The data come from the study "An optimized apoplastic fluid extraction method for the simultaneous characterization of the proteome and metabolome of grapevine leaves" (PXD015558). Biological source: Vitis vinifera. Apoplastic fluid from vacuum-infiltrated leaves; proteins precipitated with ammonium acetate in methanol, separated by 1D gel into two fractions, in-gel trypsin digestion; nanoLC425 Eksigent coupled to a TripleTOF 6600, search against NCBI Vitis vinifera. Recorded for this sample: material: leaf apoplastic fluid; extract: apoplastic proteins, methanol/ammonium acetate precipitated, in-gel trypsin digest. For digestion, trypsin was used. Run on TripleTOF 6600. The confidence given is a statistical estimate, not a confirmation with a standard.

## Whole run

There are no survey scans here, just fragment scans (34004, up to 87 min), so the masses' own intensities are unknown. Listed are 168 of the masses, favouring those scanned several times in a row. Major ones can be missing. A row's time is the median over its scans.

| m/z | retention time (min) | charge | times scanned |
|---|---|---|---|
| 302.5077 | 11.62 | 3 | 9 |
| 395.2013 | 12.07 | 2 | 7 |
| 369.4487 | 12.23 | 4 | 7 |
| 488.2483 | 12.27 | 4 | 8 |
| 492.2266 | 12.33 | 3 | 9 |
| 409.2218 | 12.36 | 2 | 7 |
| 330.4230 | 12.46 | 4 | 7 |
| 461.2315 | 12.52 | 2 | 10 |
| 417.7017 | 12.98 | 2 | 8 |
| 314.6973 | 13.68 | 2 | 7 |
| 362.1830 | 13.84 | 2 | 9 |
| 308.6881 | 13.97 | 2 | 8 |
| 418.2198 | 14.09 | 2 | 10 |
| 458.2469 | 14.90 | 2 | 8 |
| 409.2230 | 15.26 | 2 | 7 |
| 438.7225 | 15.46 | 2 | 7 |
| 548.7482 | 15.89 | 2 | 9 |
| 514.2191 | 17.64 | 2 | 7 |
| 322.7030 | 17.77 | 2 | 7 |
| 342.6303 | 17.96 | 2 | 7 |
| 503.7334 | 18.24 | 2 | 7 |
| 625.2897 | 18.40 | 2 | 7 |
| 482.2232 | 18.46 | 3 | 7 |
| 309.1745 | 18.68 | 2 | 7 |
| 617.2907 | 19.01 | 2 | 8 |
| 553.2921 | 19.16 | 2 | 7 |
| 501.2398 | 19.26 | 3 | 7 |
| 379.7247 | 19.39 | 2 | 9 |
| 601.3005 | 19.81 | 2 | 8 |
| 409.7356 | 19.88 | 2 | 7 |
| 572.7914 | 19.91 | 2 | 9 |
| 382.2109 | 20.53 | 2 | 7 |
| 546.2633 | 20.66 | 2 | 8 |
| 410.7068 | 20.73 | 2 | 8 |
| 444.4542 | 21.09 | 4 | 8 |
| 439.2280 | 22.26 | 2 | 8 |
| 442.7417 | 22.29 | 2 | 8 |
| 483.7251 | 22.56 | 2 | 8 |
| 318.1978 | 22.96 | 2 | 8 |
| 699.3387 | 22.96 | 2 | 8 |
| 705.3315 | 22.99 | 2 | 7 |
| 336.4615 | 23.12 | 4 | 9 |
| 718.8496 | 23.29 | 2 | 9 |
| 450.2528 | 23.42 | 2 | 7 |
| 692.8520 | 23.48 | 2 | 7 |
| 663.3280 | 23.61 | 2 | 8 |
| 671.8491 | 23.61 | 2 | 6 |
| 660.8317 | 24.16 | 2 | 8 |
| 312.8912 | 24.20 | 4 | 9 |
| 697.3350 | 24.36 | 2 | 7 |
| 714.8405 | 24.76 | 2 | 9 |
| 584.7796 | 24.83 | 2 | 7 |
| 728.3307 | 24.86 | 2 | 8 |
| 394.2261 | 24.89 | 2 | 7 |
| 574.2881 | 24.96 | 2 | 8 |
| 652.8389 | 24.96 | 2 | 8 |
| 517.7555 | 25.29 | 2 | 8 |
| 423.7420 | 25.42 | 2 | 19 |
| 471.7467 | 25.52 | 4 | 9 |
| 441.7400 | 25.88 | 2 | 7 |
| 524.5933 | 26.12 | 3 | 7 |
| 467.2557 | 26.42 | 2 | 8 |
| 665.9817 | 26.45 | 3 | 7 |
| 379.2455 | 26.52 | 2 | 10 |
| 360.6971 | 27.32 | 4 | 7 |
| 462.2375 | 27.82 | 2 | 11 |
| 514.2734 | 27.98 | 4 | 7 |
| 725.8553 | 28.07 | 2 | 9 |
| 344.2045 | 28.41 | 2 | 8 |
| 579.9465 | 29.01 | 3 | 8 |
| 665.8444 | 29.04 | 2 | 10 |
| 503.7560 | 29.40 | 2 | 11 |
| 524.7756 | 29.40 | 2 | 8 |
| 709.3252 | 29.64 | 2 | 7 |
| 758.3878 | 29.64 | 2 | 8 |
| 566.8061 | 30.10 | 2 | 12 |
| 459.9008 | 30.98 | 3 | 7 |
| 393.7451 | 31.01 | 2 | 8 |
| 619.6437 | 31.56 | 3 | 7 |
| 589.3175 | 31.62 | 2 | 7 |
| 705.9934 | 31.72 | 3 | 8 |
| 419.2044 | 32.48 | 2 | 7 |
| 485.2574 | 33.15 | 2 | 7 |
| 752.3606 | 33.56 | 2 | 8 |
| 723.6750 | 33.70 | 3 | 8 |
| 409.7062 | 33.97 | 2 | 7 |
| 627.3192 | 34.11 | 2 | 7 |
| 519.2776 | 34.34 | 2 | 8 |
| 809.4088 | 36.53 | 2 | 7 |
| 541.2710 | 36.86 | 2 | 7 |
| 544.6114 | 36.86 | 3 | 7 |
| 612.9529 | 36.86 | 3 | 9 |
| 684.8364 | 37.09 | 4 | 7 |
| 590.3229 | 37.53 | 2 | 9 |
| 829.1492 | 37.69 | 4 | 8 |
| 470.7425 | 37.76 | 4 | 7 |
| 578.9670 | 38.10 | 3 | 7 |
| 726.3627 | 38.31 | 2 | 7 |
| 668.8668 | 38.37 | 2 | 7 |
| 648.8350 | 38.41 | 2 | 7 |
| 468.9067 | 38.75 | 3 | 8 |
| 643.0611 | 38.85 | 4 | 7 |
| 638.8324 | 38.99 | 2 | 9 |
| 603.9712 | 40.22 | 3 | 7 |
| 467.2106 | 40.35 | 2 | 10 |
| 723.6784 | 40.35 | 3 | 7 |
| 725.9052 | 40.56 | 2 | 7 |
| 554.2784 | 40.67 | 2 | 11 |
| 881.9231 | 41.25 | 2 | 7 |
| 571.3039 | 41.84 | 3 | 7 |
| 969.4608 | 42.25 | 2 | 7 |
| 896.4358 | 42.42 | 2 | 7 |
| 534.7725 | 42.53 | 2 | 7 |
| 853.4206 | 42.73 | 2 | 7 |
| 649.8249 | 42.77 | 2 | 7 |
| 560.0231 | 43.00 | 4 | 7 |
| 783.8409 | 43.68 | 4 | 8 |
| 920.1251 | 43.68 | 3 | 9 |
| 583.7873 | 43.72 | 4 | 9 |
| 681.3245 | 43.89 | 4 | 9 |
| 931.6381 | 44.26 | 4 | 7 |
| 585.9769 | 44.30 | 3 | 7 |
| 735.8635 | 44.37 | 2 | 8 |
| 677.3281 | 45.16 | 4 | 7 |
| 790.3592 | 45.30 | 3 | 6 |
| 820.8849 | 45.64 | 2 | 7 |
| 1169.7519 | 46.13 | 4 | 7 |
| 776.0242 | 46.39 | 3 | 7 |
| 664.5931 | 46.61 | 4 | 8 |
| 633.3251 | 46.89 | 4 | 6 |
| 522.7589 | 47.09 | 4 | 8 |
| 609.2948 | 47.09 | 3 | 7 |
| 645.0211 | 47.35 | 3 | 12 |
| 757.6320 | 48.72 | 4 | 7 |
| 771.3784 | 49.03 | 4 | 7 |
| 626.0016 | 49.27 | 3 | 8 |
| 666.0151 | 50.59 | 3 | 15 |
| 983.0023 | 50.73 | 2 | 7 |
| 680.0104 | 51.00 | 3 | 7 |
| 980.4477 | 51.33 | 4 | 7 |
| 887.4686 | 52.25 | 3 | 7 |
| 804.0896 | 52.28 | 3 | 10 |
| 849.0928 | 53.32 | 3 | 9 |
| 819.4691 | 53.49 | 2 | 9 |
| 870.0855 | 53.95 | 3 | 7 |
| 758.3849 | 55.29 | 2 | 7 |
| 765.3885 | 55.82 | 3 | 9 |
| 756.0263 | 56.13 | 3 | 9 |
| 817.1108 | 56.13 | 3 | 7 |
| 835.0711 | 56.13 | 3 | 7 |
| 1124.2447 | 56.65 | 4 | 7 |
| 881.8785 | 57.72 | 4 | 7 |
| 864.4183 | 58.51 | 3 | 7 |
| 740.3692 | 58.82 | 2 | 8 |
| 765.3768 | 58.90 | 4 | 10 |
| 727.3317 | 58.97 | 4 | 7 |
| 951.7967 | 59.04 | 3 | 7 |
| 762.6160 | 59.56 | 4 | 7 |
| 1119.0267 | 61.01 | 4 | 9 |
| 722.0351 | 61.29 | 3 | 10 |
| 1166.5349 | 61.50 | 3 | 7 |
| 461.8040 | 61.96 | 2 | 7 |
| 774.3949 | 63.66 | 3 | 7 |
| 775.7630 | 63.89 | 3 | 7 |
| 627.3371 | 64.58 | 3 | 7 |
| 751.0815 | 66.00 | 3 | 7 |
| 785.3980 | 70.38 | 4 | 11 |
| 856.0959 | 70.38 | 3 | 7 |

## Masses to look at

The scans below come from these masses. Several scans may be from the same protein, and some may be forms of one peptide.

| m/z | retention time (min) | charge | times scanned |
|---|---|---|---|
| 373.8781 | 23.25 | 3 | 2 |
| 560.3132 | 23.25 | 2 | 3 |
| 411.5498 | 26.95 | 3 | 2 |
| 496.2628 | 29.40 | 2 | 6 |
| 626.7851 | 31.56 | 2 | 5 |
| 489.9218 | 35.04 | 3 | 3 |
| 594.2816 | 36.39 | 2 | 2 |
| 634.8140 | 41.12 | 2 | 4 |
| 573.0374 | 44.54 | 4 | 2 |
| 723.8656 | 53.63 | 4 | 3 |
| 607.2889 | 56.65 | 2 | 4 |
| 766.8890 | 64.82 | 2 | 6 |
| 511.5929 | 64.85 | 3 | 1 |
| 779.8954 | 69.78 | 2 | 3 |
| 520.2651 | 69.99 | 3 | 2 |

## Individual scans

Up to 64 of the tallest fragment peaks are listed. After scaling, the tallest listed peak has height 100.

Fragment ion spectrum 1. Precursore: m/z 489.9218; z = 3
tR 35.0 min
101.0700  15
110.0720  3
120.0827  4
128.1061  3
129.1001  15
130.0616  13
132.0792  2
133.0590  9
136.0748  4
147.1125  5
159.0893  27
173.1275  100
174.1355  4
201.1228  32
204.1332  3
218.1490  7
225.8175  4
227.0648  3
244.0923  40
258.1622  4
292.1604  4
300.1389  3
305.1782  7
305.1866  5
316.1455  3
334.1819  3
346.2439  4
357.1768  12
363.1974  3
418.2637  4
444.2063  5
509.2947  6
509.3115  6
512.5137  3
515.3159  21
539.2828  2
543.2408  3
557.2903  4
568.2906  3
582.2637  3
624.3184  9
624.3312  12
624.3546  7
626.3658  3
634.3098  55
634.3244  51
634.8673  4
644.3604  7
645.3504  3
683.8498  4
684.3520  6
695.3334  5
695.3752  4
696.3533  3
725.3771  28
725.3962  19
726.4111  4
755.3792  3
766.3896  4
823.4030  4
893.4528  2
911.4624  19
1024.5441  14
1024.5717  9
Assigned peaks:
* 173.1275 = a2
* 634.3244 = y10++
* 244.0923 = internal DQ
* 201.1228 = b2
* 725.3771 = y6
* 159.0893 = imm. W
* 911.4624 = y7
* 101.0700 = imm. Q
* 129.1001 = y1-H2O
* 1024.5441 = y8
* 357.1768 = internal DQL
* 624.3312 = y5
* 218.1490 = y2
* 509.3115 = y4
* 684.3520 = y11++ isotope
* 444.2063 = b4
* 147.1125 = y1
* 557.2903 = b5
* 683.8498 = y11++
* 346.2439 = y3
* 136.0748 = imm. Y
* 292.1604 = internal YK
* 316.1455 = b3
* 363.1974 = y6++
* 568.2906 = y9-NH3++
* 893.4528 = y7-H2O
* 539.2828 = b5-H2O
Possible sequences:
1) TVDQLWTDYKAK: firm

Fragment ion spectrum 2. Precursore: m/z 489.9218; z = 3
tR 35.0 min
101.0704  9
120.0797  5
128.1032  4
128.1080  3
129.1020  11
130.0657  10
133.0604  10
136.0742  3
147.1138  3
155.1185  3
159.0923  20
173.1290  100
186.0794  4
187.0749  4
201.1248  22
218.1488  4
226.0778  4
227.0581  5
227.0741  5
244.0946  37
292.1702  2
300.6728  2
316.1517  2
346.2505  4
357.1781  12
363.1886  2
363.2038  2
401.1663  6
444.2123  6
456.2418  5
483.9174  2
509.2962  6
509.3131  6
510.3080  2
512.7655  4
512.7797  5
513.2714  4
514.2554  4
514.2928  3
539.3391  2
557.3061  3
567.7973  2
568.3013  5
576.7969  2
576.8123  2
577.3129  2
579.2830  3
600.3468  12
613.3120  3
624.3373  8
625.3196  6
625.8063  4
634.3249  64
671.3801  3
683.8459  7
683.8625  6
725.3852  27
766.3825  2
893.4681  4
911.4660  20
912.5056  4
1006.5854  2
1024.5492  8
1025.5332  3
Same precursor as scan 1 and at about the same time. Recurring here: scan 1's y4, y5, y6, y6++, y7, y8, y10++ and y11++.
Assigned peaks:
* 173.1290 = a2
* 634.3249 = y10++
* 244.0946 = internal DQ
* 725.3852 = y6
* 201.1248 = b2
* 159.0923 = imm. W
* 911.4660 = y7
* 357.1781 = internal DQL
* 129.1020 = y1-H2O
* 101.0704 = imm. Q
* 1024.5492 = y8
* 624.3373 = y5
* 683.8459 = y11++
* 509.3131 = y4
* 625.3196 = y10-H2O++
* 444.2123 = b4
* 568.3013 = y9-NH3++
* 456.2418 = y7++
* 512.7797 = y8++
* 625.8063 = b10++
* 893.4681 = y7-H2O
* 346.2505 = y3
* 218.1488 = y2
* 136.0742 = imm. Y
* 557.3061 = b5
* 147.1138 = y1
* 576.8123 = y9++
* 577.3129 = y9++ isotope
* 510.3080 = y4 isotope
* 363.2038 = y6++
* 292.1702 = internal YK
* 316.1517 = b3
* 567.7973 = y9-H2O++
* 483.9174 = prec-H2O+++
Possible sequences:
1) TVDQLWTDYKAK: firm

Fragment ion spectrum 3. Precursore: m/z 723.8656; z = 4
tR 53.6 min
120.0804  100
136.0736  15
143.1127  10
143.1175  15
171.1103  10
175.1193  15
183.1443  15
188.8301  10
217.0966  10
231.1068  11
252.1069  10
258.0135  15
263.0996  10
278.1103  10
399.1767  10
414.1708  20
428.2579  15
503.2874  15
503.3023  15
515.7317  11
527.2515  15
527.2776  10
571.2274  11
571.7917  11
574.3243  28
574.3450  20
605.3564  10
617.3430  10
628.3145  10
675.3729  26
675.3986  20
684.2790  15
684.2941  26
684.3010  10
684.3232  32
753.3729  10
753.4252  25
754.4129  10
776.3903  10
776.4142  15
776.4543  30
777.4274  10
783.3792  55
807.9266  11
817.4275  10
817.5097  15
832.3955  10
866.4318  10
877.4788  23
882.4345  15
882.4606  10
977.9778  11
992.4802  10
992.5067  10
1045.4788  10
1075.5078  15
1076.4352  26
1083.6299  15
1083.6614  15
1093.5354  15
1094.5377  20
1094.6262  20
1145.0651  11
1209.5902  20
Assigned peaks:
* 120.0804 = imm. F
* 783.3792 = b7
* 753.4252 = y7
* 1094.5377 = y10
* 1209.5902 = y11
* 175.1193 = y1
* 428.2579 = y4
* 882.4345 = b8
* 571.2274 = b5
* 252.1069 = b2
* 399.1767 = b3
* 684.3010 = b6
* 817.4275 = y15++
* 866.4318 = y16-NH3++
Possible sequences:
1) NHFGDLVVFDDPITLDNNLHSTPVGR: good

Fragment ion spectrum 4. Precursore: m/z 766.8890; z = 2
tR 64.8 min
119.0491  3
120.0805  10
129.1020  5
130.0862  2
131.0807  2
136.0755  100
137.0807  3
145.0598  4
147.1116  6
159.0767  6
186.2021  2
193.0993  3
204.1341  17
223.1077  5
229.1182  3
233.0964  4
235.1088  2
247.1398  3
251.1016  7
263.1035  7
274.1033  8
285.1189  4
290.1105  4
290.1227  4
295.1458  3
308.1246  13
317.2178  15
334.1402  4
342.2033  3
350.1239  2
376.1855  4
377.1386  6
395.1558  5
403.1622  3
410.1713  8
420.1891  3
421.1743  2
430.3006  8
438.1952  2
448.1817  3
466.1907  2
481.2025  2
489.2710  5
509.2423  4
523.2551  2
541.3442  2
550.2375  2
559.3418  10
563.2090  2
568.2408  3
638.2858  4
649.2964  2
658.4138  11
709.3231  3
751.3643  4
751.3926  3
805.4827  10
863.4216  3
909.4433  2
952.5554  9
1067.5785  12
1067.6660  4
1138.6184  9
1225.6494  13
Assigned peaks:
* 136.0755 = imm. Y
* 204.1341 = y2
* 317.2178 = y3
* 308.1246 = b3
* 1225.6494 = y11
* 1067.5785 = y9
* 658.4138 = y6
* 805.4827 = y7
* 559.3418 = y5
* 120.0805 = imm. F
* 952.5554 = y8
* 1138.6184 = y10
* 430.3006 = y4
* 410.1713 = internal DFF
* 274.1033 = internal SAD
* 251.1016 = internal YS
* 263.1035 = internal DF
* 147.1116 = y1
* 377.1386 = b4-H2O
* 159.0767 = internal SA
* 489.2710 = internal FVEL
* 395.1558 = b4
* 223.1077 = internal YS-CO
* 129.1020 = y1-H2O
* 290.1105 = b3-H2O
* 376.1855 = internal FVE
* 233.0964 = internal YS-H2O
* 145.0598 = b2
* 334.1402 = internal ADF
* 509.2423 = internal DFFV
* 295.1458 = internal FF
* 137.0807 = imm. Y isotope
* 448.1817 = b5-H2O
* 247.1398 = internal FV
* 229.1182 = internal VE
* 342.2033 = internal VEL
* 131.0807 = internal SA-CO
* 541.3442 = y5-H2O
* 481.2025 = internal ADFF
* 563.2090 = b6-H2O
* 421.1743 = internal SADF
* 523.2551 = internal FFVE
* 130.0862 = y1-NH3
* 235.1088 = internal DF-CO
* 466.1907 = b5
* 438.1952 = a5
Possible sequences:
1) SGYSADFFVELLGK: firm

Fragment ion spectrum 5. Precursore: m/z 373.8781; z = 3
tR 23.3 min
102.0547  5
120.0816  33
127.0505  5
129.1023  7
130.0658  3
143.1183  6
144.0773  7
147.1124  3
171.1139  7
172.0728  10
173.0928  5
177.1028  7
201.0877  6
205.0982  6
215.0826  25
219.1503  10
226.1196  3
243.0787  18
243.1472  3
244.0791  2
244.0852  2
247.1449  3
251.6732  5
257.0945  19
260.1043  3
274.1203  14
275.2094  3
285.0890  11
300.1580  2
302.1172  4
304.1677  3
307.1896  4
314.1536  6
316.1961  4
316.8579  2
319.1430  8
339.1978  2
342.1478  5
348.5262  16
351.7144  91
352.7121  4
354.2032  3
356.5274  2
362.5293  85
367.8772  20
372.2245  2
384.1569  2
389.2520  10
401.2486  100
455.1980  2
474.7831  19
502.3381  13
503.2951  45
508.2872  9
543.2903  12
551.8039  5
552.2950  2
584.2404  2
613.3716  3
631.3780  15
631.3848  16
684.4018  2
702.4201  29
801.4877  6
Assigned peaks:
* 401.2486 = y7++
* 351.7144 = y6++
* 503.2951 = y9++
* 120.0816 = imm. F
* 702.4201 = y6
* 367.8772 = prec-H2O+++
* 474.7831 = y8++
* 631.3780 = y5
* 502.3381 = y4
* 172.0728 = b2
* 219.1503 = internal FV-CO
* 389.2520 = y3
* 319.1430 = b3
* 177.1028 = internal GF-CO
* 171.1139 = internal VA
* 129.1023 = y1-H2O
* 144.0773 = a2
* 205.0982 = internal GF
* 801.4877 = y7
* 143.1183 = internal VA-CO
* 201.0877 = internal AE
* 251.6732 = y4++
* 173.0928 = internal AE-CO
* 102.0547 = imm. E
* 307.1896 = y5-H2O++
* 316.1961 = y5++
* 302.1172 = b3-NH3
* 147.1124 = y1
* 275.2094 = y2
* 304.1677 = internal GFV
* 613.3716 = y5-H2O
* 243.1472 = internal NK
* 247.1449 = internal FV
* 684.4018 = y6-H2O
* 372.2245 = y3-NH3
* 316.8579 = y8+++
* 300.1580 = internal VAE
Possible sequences:
1) NGFVAELNKK: firm

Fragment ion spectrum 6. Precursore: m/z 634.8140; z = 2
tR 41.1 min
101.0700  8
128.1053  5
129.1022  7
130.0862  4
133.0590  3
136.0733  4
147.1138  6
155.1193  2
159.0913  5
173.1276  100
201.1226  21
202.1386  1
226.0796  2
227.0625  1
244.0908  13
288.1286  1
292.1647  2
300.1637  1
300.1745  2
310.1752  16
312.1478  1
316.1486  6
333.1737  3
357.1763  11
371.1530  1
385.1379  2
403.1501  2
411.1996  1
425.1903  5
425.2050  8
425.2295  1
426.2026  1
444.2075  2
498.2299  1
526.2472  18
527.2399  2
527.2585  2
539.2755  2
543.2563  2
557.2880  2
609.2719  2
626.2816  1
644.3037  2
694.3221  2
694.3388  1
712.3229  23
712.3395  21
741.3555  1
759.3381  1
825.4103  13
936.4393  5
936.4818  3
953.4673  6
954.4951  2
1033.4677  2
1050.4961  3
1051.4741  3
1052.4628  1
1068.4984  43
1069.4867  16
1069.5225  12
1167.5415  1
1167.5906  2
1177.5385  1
Compared with scan 1, the neutral mass is about 199.13 Da lighter. The peaks in common include scan 1's b2, b3, b4, b5 and y1. Shifted by that mass: that scan's y4 to 310.1752 (y2 here), y5 to 425.2050 (y3 here), y6 to 526.2472 (y4 here), y7 to 712.3229 (y5 here), y8 to 825.4103 (y6 here).
Assigned peaks:
* 173.1276 = a2
* 1068.4984 = y8
* 712.3229 = y5
* 201.1226 = b2
* 526.2472 = y4
* 310.1752 = y2
* 1069.4867 = y8 isotope
* 244.0908 = internal DQ
* 825.4103 = y6
* 357.1763 = internal DQL
* 425.2050 = y3
* 101.0700 = imm. Q
* 129.1022 = y1-H2O
* 147.1138 = y1
* 316.1486 = b3
* 953.4673 = y7
* 159.0913 = imm. W
* 936.4393 = y7-NH3
* 136.0733 = imm. Y
* 130.0862 = y1-NH3
* 1051.4741 = y8-NH3
* 1050.4961 = y8-H2O
* 444.2075 = b4
* 292.1647 = y2-H2O
* 527.2585 = y4 isotope
* 543.2563 = internal DQLW
* 300.1745 = internal LW
* 539.2755 = b5-H2O
* 694.3221 = y5-H2O
* 557.2880 = b5
* 426.2026 = b4-H2O
* 1052.4628 = y8-NH3 isotope
* 288.1286 = internal WT
Possible sequences:
1) TVDQLWTDYK: firm

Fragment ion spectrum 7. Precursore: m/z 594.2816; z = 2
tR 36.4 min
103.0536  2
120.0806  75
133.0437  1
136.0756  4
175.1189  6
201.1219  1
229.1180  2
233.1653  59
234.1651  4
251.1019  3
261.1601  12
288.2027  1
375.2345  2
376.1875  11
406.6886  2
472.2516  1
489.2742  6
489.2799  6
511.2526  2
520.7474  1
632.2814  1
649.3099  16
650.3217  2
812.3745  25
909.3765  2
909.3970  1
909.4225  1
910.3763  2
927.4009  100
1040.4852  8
Assigned peaks:
* 927.4009 = y7
* 120.0806 = imm. F
* 233.1653 = a2
* 812.3745 = y6
* 649.3099 = y5
* 261.1601 = b2
* 376.1875 = b3
* 1040.4852 = y8
* 489.2799 = y4
* 175.1189 = y1
* 234.1651 = a2 isotope
* 136.0756 = imm. Y
* 375.2345 = y3
* 650.3217 = y5 isotope
* 910.3763 = y7-NH3
* 406.6886 = y6++
* 229.1180 = internal LD
* 632.2814 = y5-NH3
* 288.2027 = y2
* 909.3970 = y7-H2O
* 520.7474 = y8++
* 472.2516 = y4-NH3
* 201.1219 = internal SL
* 133.0437 = imm. C(cam)
Possible sequences:
1) FLDYC[Carbamidomethyl]NSLR: firm

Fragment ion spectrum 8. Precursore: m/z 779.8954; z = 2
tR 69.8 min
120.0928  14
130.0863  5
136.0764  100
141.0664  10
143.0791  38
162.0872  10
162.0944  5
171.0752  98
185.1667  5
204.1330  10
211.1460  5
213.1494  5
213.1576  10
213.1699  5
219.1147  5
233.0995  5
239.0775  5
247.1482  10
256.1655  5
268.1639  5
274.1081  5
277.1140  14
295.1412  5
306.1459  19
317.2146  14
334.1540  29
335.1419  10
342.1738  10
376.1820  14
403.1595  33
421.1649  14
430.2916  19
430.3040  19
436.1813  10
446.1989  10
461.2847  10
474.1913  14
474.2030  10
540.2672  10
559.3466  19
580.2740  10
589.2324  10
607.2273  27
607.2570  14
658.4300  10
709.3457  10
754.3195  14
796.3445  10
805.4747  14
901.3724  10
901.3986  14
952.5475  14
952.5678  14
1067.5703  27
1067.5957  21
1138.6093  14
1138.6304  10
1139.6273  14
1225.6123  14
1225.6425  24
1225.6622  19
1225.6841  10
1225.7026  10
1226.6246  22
Compared with scan 4, the neutral mass is about 26.01 Da heavier. Shared peaks include that scan's y3, y4, y5, y7, y8, y9, y10 and y11. Moved by the same mass: scan 4's b2 to 171.0752, b4 to 421.1649.
Assigned peaks:
* 136.0764 = imm. Y
* 171.0752 = b2
* 143.0791 = a2
* 403.1595 = b4-H2O
* 607.2273 = b6
* 1067.5703 = y9
* 1225.6425 = y11
* 306.1459 = a3
* 430.3040 = y4
* 559.3466 = y5
* 317.2146 = y3
* 376.1820 = internal FVE
* 421.1649 = b4
* 754.3195 = b7
* 805.4747 = y7
* 952.5475 = y8
* 1138.6093 = y10
* 1139.6273 = y10 isotope
* 204.1330 = y2
* 474.2030 = b5-H2O
* 589.2324 = b6-H2O
* 901.3724 = b8
* 130.0863 = y1-NH3
* 295.1412 = internal FF
Possible sequences:
1) [Delta:H(2)C(2)]-SGYSADFFVELLGK: good

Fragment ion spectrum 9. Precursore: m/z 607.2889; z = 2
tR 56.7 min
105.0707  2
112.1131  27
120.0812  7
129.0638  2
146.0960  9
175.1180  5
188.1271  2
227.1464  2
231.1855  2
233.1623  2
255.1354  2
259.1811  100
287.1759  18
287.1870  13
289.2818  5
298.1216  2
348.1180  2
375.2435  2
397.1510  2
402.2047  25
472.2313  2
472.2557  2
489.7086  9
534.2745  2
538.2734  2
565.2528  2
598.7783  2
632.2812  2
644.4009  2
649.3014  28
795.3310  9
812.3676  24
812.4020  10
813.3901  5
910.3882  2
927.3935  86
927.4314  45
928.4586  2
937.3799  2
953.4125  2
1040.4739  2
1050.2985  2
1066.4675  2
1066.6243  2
Relative to scan 7, this peptide measures about 26.01 Da heavier. The peaks in common include that scan's y1, y3, y5, y6, y7 and y8. Moved by the same mass: that scan's b2 to 287.1759, b3 to 402.2047.
Assigned peaks:
* 259.1811 = a2
* 927.3935 = y7
* 649.3014 = y5
* 402.2047 = b3
* 812.3676 = y6
* 287.1759 = b2
* 146.0960 = a1
* 795.3310 = y6-NH3
* 120.0812 = imm. F
* 175.1180 = y1
* 375.2435 = y3
* 472.2557 = y4-NH3
* 565.2528 = b4
* 598.7783 = prec-NH3++
* 632.2812 = y5-NH3
* 910.3882 = y7-NH3
* 1040.4739 = y8
Possible sequences:
1) [Delta:H(2)C(2)]-FLDYC[Carbamidomethyl]NSLR: good

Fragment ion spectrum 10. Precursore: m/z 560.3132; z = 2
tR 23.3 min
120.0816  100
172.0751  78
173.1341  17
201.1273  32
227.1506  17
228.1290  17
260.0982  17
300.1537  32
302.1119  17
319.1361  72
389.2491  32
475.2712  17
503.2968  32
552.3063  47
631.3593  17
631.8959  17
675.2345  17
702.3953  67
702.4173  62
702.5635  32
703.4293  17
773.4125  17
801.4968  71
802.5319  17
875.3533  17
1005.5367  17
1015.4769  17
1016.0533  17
The same neutral mass as scan 5, in a different charge state and at about the same time. The peaks in common include scan 5's b2, b3, y3, y6, y7 and y9++.
Assigned peaks:
* 120.0816 = imm. F
* 172.0751 = b2
* 319.1361 = b3
* 801.4968 = y7
* 702.4173 = y6
* 300.1537 = internal VAE
* 389.2491 = y3
* 503.2968 = y9++
* 302.1119 = b3-NH3
* 631.3593 = y5
* 703.4293 = y6 isotope
* 1005.5367 = y9
Possible sequences:
1) NGFVAELNKK: firm

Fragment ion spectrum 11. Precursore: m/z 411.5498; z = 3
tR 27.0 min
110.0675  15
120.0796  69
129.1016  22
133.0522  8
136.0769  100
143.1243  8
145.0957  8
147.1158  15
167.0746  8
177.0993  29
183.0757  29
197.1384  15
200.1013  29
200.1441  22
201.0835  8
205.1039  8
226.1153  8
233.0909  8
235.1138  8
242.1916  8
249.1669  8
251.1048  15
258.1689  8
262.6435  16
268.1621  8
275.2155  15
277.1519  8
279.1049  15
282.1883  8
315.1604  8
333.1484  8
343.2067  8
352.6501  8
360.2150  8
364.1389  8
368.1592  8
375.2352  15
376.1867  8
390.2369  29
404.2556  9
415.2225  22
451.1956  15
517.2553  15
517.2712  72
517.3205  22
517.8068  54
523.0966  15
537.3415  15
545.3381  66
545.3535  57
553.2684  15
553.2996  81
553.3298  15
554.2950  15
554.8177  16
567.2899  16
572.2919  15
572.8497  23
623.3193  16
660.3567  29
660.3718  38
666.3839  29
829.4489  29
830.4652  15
Assigned peaks:
* 136.0769 = imm. Y
* 553.2996 = y4
* 517.2712 = y8++
* 120.0796 = imm. F
* 183.0757 = b2-NH3
* 200.1013 = b2
* 390.2369 = y3
* 666.3839 = y5
* 829.4489 = y6
* 129.1016 = y1-H2O
* 415.2225 = y6++
* 147.1158 = y1
* 275.2155 = y2
* 554.2950 = y4 isotope
* 572.2919 = y9-H2O++
* 830.4652 = y6 isotope
* 277.1519 = y4++
* 368.1592 = internal GFY
Possible sequences:
1) AQGFYIYDKK: firm

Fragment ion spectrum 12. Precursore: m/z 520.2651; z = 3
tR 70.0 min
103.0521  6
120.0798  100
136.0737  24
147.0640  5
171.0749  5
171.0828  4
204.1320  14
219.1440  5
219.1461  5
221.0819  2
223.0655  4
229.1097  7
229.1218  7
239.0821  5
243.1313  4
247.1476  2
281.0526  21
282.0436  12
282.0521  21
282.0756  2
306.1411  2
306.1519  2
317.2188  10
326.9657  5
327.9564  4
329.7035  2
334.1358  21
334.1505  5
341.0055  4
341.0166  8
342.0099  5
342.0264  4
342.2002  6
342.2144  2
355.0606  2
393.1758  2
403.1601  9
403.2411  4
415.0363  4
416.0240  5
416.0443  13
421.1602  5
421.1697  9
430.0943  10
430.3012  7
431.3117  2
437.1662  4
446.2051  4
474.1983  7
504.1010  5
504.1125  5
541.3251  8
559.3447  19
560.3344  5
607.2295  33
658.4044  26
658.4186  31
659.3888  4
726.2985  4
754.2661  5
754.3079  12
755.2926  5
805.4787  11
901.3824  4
The same neutral mass as scan 8, at another charge and at about the same time. The peaks in common include scan 8's b6, b7, b8, y2, y3, y4, y5 and y7.
Assigned peaks:
* 120.0798 = imm. F
* 607.2295 = b6
* 658.4186 = y6
* 136.0737 = imm. Y
* 334.1358 = b3
* 559.3447 = y5
* 204.1320 = y2
* 754.3079 = b7
* 805.4787 = y7
* 317.2188 = y3
* 403.1601 = b4-H2O
* 421.1697 = b4
* 541.3251 = y5-H2O
* 474.1983 = b5-H2O
* 229.1218 = internal VE
* 430.3012 = y4
* 342.2002 = internal VEL
* 171.0749 = b2
* 219.1461 = internal FV-CO
* 243.1313 = internal EL
* 403.2411 = y7++
* 437.1662 = internal YSAD
* 726.2985 = a7
* 901.3824 = b8
* 247.1476 = internal FV
* 306.1411 = a3
* 329.7035 = y6++
* 393.1758 = a4
* 431.3117 = y4 isotope
Possible sequences:
1) [Delta:H(2)C(2)]-SGYSADFFVELLGK: good

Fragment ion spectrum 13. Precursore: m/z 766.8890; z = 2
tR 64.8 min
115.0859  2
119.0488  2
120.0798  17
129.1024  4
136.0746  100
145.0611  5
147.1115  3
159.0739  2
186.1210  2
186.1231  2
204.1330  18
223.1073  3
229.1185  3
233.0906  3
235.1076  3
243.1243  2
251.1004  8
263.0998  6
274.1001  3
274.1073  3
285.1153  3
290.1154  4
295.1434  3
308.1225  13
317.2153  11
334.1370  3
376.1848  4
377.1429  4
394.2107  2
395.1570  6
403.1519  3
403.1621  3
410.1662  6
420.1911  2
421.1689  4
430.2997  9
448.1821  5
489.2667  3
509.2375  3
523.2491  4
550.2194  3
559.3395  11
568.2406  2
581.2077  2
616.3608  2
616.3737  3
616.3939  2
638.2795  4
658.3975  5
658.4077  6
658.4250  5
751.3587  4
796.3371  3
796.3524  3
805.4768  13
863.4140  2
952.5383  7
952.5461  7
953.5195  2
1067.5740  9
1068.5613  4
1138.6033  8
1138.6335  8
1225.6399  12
Same precursor as scan 4 and at about the same time. The peaks in common include scan 4's y4, y5, y6, y7, y8, y9, y10 and y11.
Assigned peaks:
* 136.0746 = imm. Y
* 204.1330 = y2
* 120.0798 = imm. F
* 805.4768 = y7
* 308.1225 = b3
* 1225.6399 = y11
* 317.2153 = y3
* 559.3395 = y5
* 1067.5740 = y9
* 430.2997 = y4
* 251.1004 = internal YS
* 1138.6033 = y10
* 952.5461 = y8
* 658.4077 = y6
* 263.0998 = internal DF
* 410.1662 = internal DFF
* 395.1570 = b4
* 448.1821 = b5-H2O
* 145.0611 = b2
* 1068.5613 = y9 isotope
* 290.1154 = b3-H2O
* 377.1429 = b4-H2O
* 376.1848 = internal FVE
* 421.1689 = internal SADF
* 129.1024 = y1-H2O
* 523.2491 = internal FFVE
* 489.2667 = internal FVEL
* 334.1370 = internal ADF
* 223.1073 = internal YS-CO
* 295.1434 = internal FF
* 229.1185 = internal VE
* 274.1001 = internal SAD
* 509.2375 = internal DFFV
* 147.1115 = y1
* 233.0906 = internal YS-H2O
* 235.1076 = internal DF-CO
* 159.0739 = internal SA
* 394.2107 = internal FFV
* 186.1231 = y2-H2O
* 581.2077 = b6
Possible sequences:
1) SGYSADFFVELLGK: firm

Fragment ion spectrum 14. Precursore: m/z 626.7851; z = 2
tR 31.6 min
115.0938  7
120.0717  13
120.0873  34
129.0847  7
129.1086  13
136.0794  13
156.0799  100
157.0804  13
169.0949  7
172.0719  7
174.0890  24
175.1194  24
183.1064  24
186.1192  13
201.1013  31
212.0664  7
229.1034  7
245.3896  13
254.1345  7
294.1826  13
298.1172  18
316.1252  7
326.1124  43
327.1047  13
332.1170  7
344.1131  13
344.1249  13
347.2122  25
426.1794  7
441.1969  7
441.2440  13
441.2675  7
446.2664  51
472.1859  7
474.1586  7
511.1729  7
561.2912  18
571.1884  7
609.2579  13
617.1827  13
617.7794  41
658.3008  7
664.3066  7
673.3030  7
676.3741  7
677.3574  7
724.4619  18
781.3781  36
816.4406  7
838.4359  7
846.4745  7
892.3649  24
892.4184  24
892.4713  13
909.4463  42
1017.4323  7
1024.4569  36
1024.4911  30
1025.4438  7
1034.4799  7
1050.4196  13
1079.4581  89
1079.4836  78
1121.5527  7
Assigned peaks:
* 446.2664 = y4
* 326.1124 = b2-H2O
* 909.4463 = y8
* 617.7794 = prec-H2O++
* 781.3781 = y7
* 1024.4569 = y9
* 201.1013 = a1
* 347.2122 = y3
* 175.1194 = y1
* 892.4184 = y8-NH3
* 561.2912 = y5
* 344.1249 = b2
* 229.1034 = b1
* 316.1252 = a2
* 472.1859 = b3
* 1025.4438 = y9 isotope
Possible sequences:
1) [Acetyl]-WDQGYDVTAR: good

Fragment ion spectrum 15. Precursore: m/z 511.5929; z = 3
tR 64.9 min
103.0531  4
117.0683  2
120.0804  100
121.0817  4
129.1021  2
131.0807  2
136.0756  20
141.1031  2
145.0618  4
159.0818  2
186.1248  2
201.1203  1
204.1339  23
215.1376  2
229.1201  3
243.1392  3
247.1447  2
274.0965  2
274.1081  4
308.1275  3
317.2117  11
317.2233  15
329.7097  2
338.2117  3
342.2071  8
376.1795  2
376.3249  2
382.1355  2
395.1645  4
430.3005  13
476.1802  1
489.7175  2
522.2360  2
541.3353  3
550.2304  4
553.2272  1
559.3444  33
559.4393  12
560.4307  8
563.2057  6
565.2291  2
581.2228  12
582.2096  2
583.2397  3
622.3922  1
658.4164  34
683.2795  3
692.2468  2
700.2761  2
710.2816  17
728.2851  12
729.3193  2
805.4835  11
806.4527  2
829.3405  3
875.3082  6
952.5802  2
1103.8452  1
Same neutral mass as scan 4, at another charge and at about the same time. Recurring here: scan 4's b3, b4, y2, y3, y4, y5, y6 and y7.
Assigned peaks:
* 120.0804 = imm. F
* 658.4164 = y6
* 559.3444 = y5
* 204.1339 = y2
* 136.0756 = imm. Y
* 710.2816 = b7-H2O
* 317.2233 = y3
* 430.3005 = y4
* 581.2228 = b6
* 728.2851 = b7
* 805.4835 = y7
* 342.2071 = internal VEL
* 563.2057 = b6-H2O
* 121.0817 = imm. F isotope
* 145.0618 = b2
* 274.1081 = internal SAD
* 395.1645 = b4
* 229.1201 = internal VE
* 243.1392 = internal EL
* 308.1275 = b3
* 541.3353 = y5-H2O
* 117.0683 = a2
* 129.1021 = y1-H2O
* 186.1248 = y2-H2O
* 215.1376 = internal EL-CO
* 247.1447 = internal FV
* 329.7097 = y6++
* 952.5802 = y8
* 201.1203 = internal VE-CO
* 553.2272 = a6
Possible sequences:
1) SGYSADFFVELLGK: firm

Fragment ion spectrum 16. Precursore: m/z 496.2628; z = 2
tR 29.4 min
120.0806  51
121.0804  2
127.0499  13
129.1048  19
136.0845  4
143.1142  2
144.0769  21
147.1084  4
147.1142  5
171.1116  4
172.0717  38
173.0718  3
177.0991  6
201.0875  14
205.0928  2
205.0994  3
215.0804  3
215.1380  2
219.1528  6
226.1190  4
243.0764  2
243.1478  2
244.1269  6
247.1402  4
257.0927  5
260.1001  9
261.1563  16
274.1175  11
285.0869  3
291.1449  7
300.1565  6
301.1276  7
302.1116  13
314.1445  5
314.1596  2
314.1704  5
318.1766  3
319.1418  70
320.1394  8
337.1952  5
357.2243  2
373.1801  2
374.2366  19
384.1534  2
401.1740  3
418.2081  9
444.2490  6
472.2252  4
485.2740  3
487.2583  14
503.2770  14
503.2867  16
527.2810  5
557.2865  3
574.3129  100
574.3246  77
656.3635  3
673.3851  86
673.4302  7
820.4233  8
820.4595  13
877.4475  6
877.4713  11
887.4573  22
Against scan 10, the neutral mass is about 128.10 Da lighter. Shared peaks include that scan's b2 and b3. Shifted by that mass: scan 10's y3 to 261.1563 (y2 here), y6 to 574.3246 (y5 here), y7 to 673.3851 (y6 here).
Assigned peaks:
* 673.3851 = y6
* 574.3246 = y5
* 319.1418 = b3
* 120.0806 = imm. F
* 172.0717 = b2
* 144.0769 = a2
* 374.2366 = y3
* 129.1048 = y1-H2O
* 261.1563 = y2
* 503.2867 = y4
* 201.0875 = internal AE
* 487.2583 = prec-H2O++
* 820.4595 = y7
* 302.1116 = b3-NH3
* 877.4713 = y8
* 418.2081 = b4
* 320.1394 = b3 isotope
* 291.1449 = a3
* 301.1276 = b3-H2O
* 300.1565 = internal VAE
* 219.1528 = internal FV-CO
* 244.1269 = y2-NH3
* 177.0991 = internal GF-CO
* 337.1952 = y6++
* 147.1142 = y1
* 314.1704 = internal AEL
* 171.1116 = internal VA
* 247.1402 = internal FV
* 472.2252 = b5-NH3
* 485.2740 = y4-H2O
* 401.1740 = b4-NH3
* 656.3635 = y6-NH3
* 173.0718 = b2 isotope
* 205.0994 = internal GF
* 318.1766 = internal FVA
* 557.2865 = y5-NH3
* 243.1478 = y4-H2O++
* 357.2243 = y3-NH3
Possible sequences:
1) NGFVAELNK: firm

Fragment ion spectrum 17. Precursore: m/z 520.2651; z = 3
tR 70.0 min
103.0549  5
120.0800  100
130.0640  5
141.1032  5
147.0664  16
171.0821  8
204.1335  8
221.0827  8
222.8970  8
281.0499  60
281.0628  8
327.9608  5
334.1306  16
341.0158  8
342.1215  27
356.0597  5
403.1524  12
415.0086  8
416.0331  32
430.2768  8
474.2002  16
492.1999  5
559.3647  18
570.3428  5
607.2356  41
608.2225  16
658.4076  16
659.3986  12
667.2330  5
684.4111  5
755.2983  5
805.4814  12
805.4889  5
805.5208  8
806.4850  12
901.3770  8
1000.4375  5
The same precursor as scan 12 and at about the same time. Shared peaks include that scan's b3, b6, b8, y2, y6 and y7.
Assigned peaks:
* 120.0800 = imm. F
* 607.2356 = b6
* 559.3647 = y5
* 334.1306 = b3
* 474.2002 = b5-H2O
* 658.4076 = y6
* 403.1524 = b4-H2O
* 805.4814 = y7
* 806.4850 = y7 isotope
* 171.0821 = b2
* 204.1335 = y2
* 901.3770 = b8
* 492.1999 = b5
* 1000.4375 = b9
Possible sequences:
1) [Delta:H(2)C(2)]-SGYSADFFVELLGK: good

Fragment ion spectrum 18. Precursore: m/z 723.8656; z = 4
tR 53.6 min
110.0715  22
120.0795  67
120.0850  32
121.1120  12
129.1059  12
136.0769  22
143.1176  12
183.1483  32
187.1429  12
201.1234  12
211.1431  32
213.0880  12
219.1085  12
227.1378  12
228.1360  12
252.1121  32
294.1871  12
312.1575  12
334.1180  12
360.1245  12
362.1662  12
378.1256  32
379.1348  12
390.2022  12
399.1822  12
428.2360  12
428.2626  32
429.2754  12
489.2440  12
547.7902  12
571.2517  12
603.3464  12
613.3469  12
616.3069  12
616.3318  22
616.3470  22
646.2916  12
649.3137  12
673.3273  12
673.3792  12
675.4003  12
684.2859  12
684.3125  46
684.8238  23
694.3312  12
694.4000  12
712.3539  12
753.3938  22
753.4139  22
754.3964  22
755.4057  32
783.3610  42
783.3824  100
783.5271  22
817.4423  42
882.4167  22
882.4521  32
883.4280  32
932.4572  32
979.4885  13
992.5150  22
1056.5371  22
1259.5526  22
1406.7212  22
Same precursor as scan 3 and at about the same time. The peaks in common include scan 3's b2, b3, b6, b7, b8, y4 and y15++.
Assigned peaks:
* 783.3824 = b7
* 120.0795 = imm. F
* 684.3125 = b6
* 817.4423 = y15++
* 252.1121 = b2
* 378.1256 = internal FDD
* 428.2626 = y4
* 882.4521 = b8
* 932.4572 = y17++
* 110.0715 = imm. H
* 616.3470 = y6
* 753.3938 = y7
* 1259.5526 = b11
* 1406.7212 = y13-NH3
* 362.1662 = internal VFD
* 379.1348 = internal FDD isotope
* 399.1822 = b3
* 547.7902 = y10++
* 712.3539 = y13++
Possible sequences:
1) NHFGDLVVFDDPITLDNNLHSTPVGR: good

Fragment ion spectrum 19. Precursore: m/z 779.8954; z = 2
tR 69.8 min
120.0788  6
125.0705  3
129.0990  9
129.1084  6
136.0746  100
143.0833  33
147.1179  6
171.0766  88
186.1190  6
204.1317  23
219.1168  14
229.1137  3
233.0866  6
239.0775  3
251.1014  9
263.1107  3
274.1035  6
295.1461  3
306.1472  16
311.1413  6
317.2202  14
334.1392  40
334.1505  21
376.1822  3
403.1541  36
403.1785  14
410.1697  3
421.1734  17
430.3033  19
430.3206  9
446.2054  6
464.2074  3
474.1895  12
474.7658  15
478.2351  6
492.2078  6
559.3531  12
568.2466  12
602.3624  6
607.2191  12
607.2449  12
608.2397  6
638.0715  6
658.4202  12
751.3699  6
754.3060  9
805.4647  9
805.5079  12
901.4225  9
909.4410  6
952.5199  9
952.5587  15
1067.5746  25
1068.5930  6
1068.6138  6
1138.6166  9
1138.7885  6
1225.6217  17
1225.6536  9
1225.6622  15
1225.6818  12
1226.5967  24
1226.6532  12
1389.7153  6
Same precursor as scan 8 and at about the same time. The peaks in common include that scan's y3, y4, y5, y7, y8, y9, y10 and y11.
Assigned peaks:
* 136.0746 = imm. Y
* 171.0766 = b2
* 334.1392 = b3
* 403.1541 = b4-H2O
* 143.0833 = a2
* 1067.5746 = y9
* 204.1317 = y2
* 430.3033 = y4
* 421.1734 = b4
* 306.1472 = a3
* 952.5587 = y8
* 317.2202 = y3
* 474.1895 = b5-H2O
* 559.3531 = y5
* 607.2449 = b6
* 658.4202 = y6
* 754.3060 = b7
* 129.0990 = y1-H2O
* 251.1014 = internal YS
* 805.4647 = y7
* 1138.6166 = y10
* 1225.6536 = y11
* 492.2078 = b5
* 120.0788 = imm. F
* 147.1179 = y1
* 274.1035 = internal SAD
* 608.2397 = b6 isotope
* 1068.5930 = y9 isotope
* 295.1461 = internal FF
* 376.1822 = internal FVE
* 410.1697 = internal DFF
Possible sequences:
1) [Delta:H(2)C(2)]-SGYSADFFVELLGK: good

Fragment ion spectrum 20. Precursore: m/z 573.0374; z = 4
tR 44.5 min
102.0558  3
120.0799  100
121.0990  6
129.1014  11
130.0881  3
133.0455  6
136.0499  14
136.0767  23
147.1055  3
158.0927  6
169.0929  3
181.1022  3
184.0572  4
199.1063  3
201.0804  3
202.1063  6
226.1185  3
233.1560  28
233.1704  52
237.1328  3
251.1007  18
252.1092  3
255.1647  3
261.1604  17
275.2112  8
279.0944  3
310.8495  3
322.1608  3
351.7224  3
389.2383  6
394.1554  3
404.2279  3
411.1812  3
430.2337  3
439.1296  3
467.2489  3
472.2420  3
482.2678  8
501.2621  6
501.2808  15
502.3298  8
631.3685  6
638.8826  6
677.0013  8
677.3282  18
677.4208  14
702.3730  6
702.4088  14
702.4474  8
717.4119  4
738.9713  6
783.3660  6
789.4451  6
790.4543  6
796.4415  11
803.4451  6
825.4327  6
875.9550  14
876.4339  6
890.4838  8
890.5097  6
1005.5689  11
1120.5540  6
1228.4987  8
Against scan 5, the neutral mass is about 1169.51 Da heavier. Shared peaks include that scan's y2, y4, y5, y6 and y6++.
Assigned peaks:
* 120.0799 = imm. F
* 233.1704 = a2
* 136.0767 = imm. Y
* 251.1007 = internal DY-CO
* 677.3282 = y17+++ isotope
* 261.1604 = b2
* 702.4088 = y6
* 875.9550 = y15++
* 129.1014 = y1-H2O
* 1005.5689 = y9
* 275.2112 = y2
* 502.3298 = y4
* 677.0013 = y17+++
* 133.0455 = imm. C(cam)
* 389.2383 = y3
* 631.3685 = y5
* 102.0558 = imm. E
* 130.0881 = y1-NH3
* 279.0944 = internal DY
* 351.7224 = y6++
* 439.1296 = internal DYC[Carbamidomethyl]
Possible sequences:
1) FLDYC[Carbamidomethyl]NSLRN[Deamidated]GFVAELNKK: fair
2) FLDYC[Carbamidomethyl]N[Deamidated]SLRNGFVAELNKK: speculative

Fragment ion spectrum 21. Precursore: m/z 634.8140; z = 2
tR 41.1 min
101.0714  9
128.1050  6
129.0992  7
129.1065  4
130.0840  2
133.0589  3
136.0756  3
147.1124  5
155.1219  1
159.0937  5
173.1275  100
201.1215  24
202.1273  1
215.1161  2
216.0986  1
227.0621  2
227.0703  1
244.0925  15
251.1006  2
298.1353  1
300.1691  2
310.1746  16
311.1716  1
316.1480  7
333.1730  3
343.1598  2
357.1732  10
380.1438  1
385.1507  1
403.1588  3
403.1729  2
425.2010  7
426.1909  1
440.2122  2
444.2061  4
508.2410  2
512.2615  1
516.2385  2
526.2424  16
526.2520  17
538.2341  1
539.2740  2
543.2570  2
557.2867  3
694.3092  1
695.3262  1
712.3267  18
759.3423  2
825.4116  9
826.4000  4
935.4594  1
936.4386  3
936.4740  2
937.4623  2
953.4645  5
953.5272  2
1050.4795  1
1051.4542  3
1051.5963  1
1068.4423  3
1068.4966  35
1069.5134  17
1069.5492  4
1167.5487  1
The same precursor as scan 6 and at about the same time. Shared peaks include scan 6's y1, y2, y3, y4, y5, y6, y7 and y8.
Assigned peaks:
* 173.1275 = a2
* 1068.4966 = y8
* 201.1215 = b2
* 712.3267 = y5
* 526.2520 = y4
* 1069.5134 = y8 isotope
* 310.1746 = y2
* 526.2424 = y8-NH3++
* 244.0925 = internal DQ
* 357.1732 = internal DQL
* 825.4116 = y6
* 101.0714 = imm. Q
* 316.1480 = b3
* 129.0992 = y1-H2O
* 425.2010 = y3
* 953.4645 = y7
* 147.1124 = y1
* 159.0937 = imm. W
* 826.4000 = b7-H2O
* 444.2061 = b4
* 936.4386 = y7-NH3
* 136.0756 = imm. Y
* 557.2867 = b5
* 1051.4542 = y8-NH3
* 403.1588 = internal WTD
* 343.1598 = internal VDQ
* 130.0840 = y1-NH3
* 539.2740 = b5-H2O
* 543.2570 = internal DQLW
* 516.2385 = internal LWTD
* 508.2410 = y4-H2O
* 300.1691 = internal LW
* 298.1353 = b3-H2O
* 385.1507 = internal WTD-H2O
* 694.3092 = y5-H2O
* 935.4594 = y7-H2O
* 1050.4795 = y8-H2O
* 426.1909 = b4-H2O
* 1167.5487 = y9
* 202.1273 = b2 isotope
* 216.0986 = internal DQ-CO
* 380.1438 = internal TDY
Possible sequences:
1) TVDQLWTDYK: firm

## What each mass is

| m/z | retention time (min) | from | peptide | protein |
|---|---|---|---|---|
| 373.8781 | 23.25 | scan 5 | NGFVAELNKK | Basic secretory protease (A0A438EPU2) |
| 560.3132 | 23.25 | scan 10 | NGFVAELNKK | Basic secretory protease (A0A438EPU2) |
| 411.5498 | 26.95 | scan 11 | AQGFYIYDKK | Dirigent protein (A0ABY9BGH1) |
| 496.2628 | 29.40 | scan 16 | NGFVAELNK | Basic secretory protease (A0A438EPU2) |
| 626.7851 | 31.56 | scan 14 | [Acetyl]-WDQGYDVTAR | Basic secretory protease (A0A438EPU2) |
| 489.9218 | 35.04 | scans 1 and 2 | TVDQLWTDYKAK | Basic secretory protease (A0A438EPU2) |
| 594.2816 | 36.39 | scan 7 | FLDYC[Carbamidomethyl]NSLR | Basic secretory protease (A0A438EPU2) |
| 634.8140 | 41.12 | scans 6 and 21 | TVDQLWTDYK | Basic secretory protease (A0A438EPU2) |
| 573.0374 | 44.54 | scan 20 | FLDYC[Carbamidomethyl]NSLRN[Deamidated]GFVAELNKK (site uncertain) | Basic secretory protease (A0A438EPU2) |
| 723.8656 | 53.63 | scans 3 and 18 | NHFGDLVVFDDPITLDNNLHSTPVGR | Dirigent protein (A0ABY9BGH1) |
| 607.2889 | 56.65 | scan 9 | [Delta:H(2)C(2)]-FLDYC[Carbamidomethyl]NSLR | Basic secretory protease (A0A438EPU2) |
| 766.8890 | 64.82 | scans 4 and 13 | SGYSADFFVELLGK | Basic secretory protease (A0A438EPU2) |
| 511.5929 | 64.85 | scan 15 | SGYSADFFVELLGK | Basic secretory protease (A0A438EPU2) |
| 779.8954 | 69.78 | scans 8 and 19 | [Delta:H(2)C(2)]-SGYSADFFVELLGK | Basic secretory protease (A0A438EPU2) |
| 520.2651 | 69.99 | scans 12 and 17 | [Delta:H(2)C(2)]-SGYSADFFVELLGK | Basic secretory protease (A0A438EPU2) |

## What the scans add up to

- Scans 1, 2, 4, 5, 6, 7, 8, 9, 10, 12, 13, 14, 15, 16, 17, 19, 20 and 21: 8 peptides of Basic secretory protease (BSP_2, A0A438EPU2). These scans cover residues 196-224 and 227-252 of its 255 residues.
- Scans 3, 11 and 18: 2 peptides of Dirigent protein (VitviT2T_001740, A0ABY9BGH1). These scans cover residues 79-114 of its 192 residues.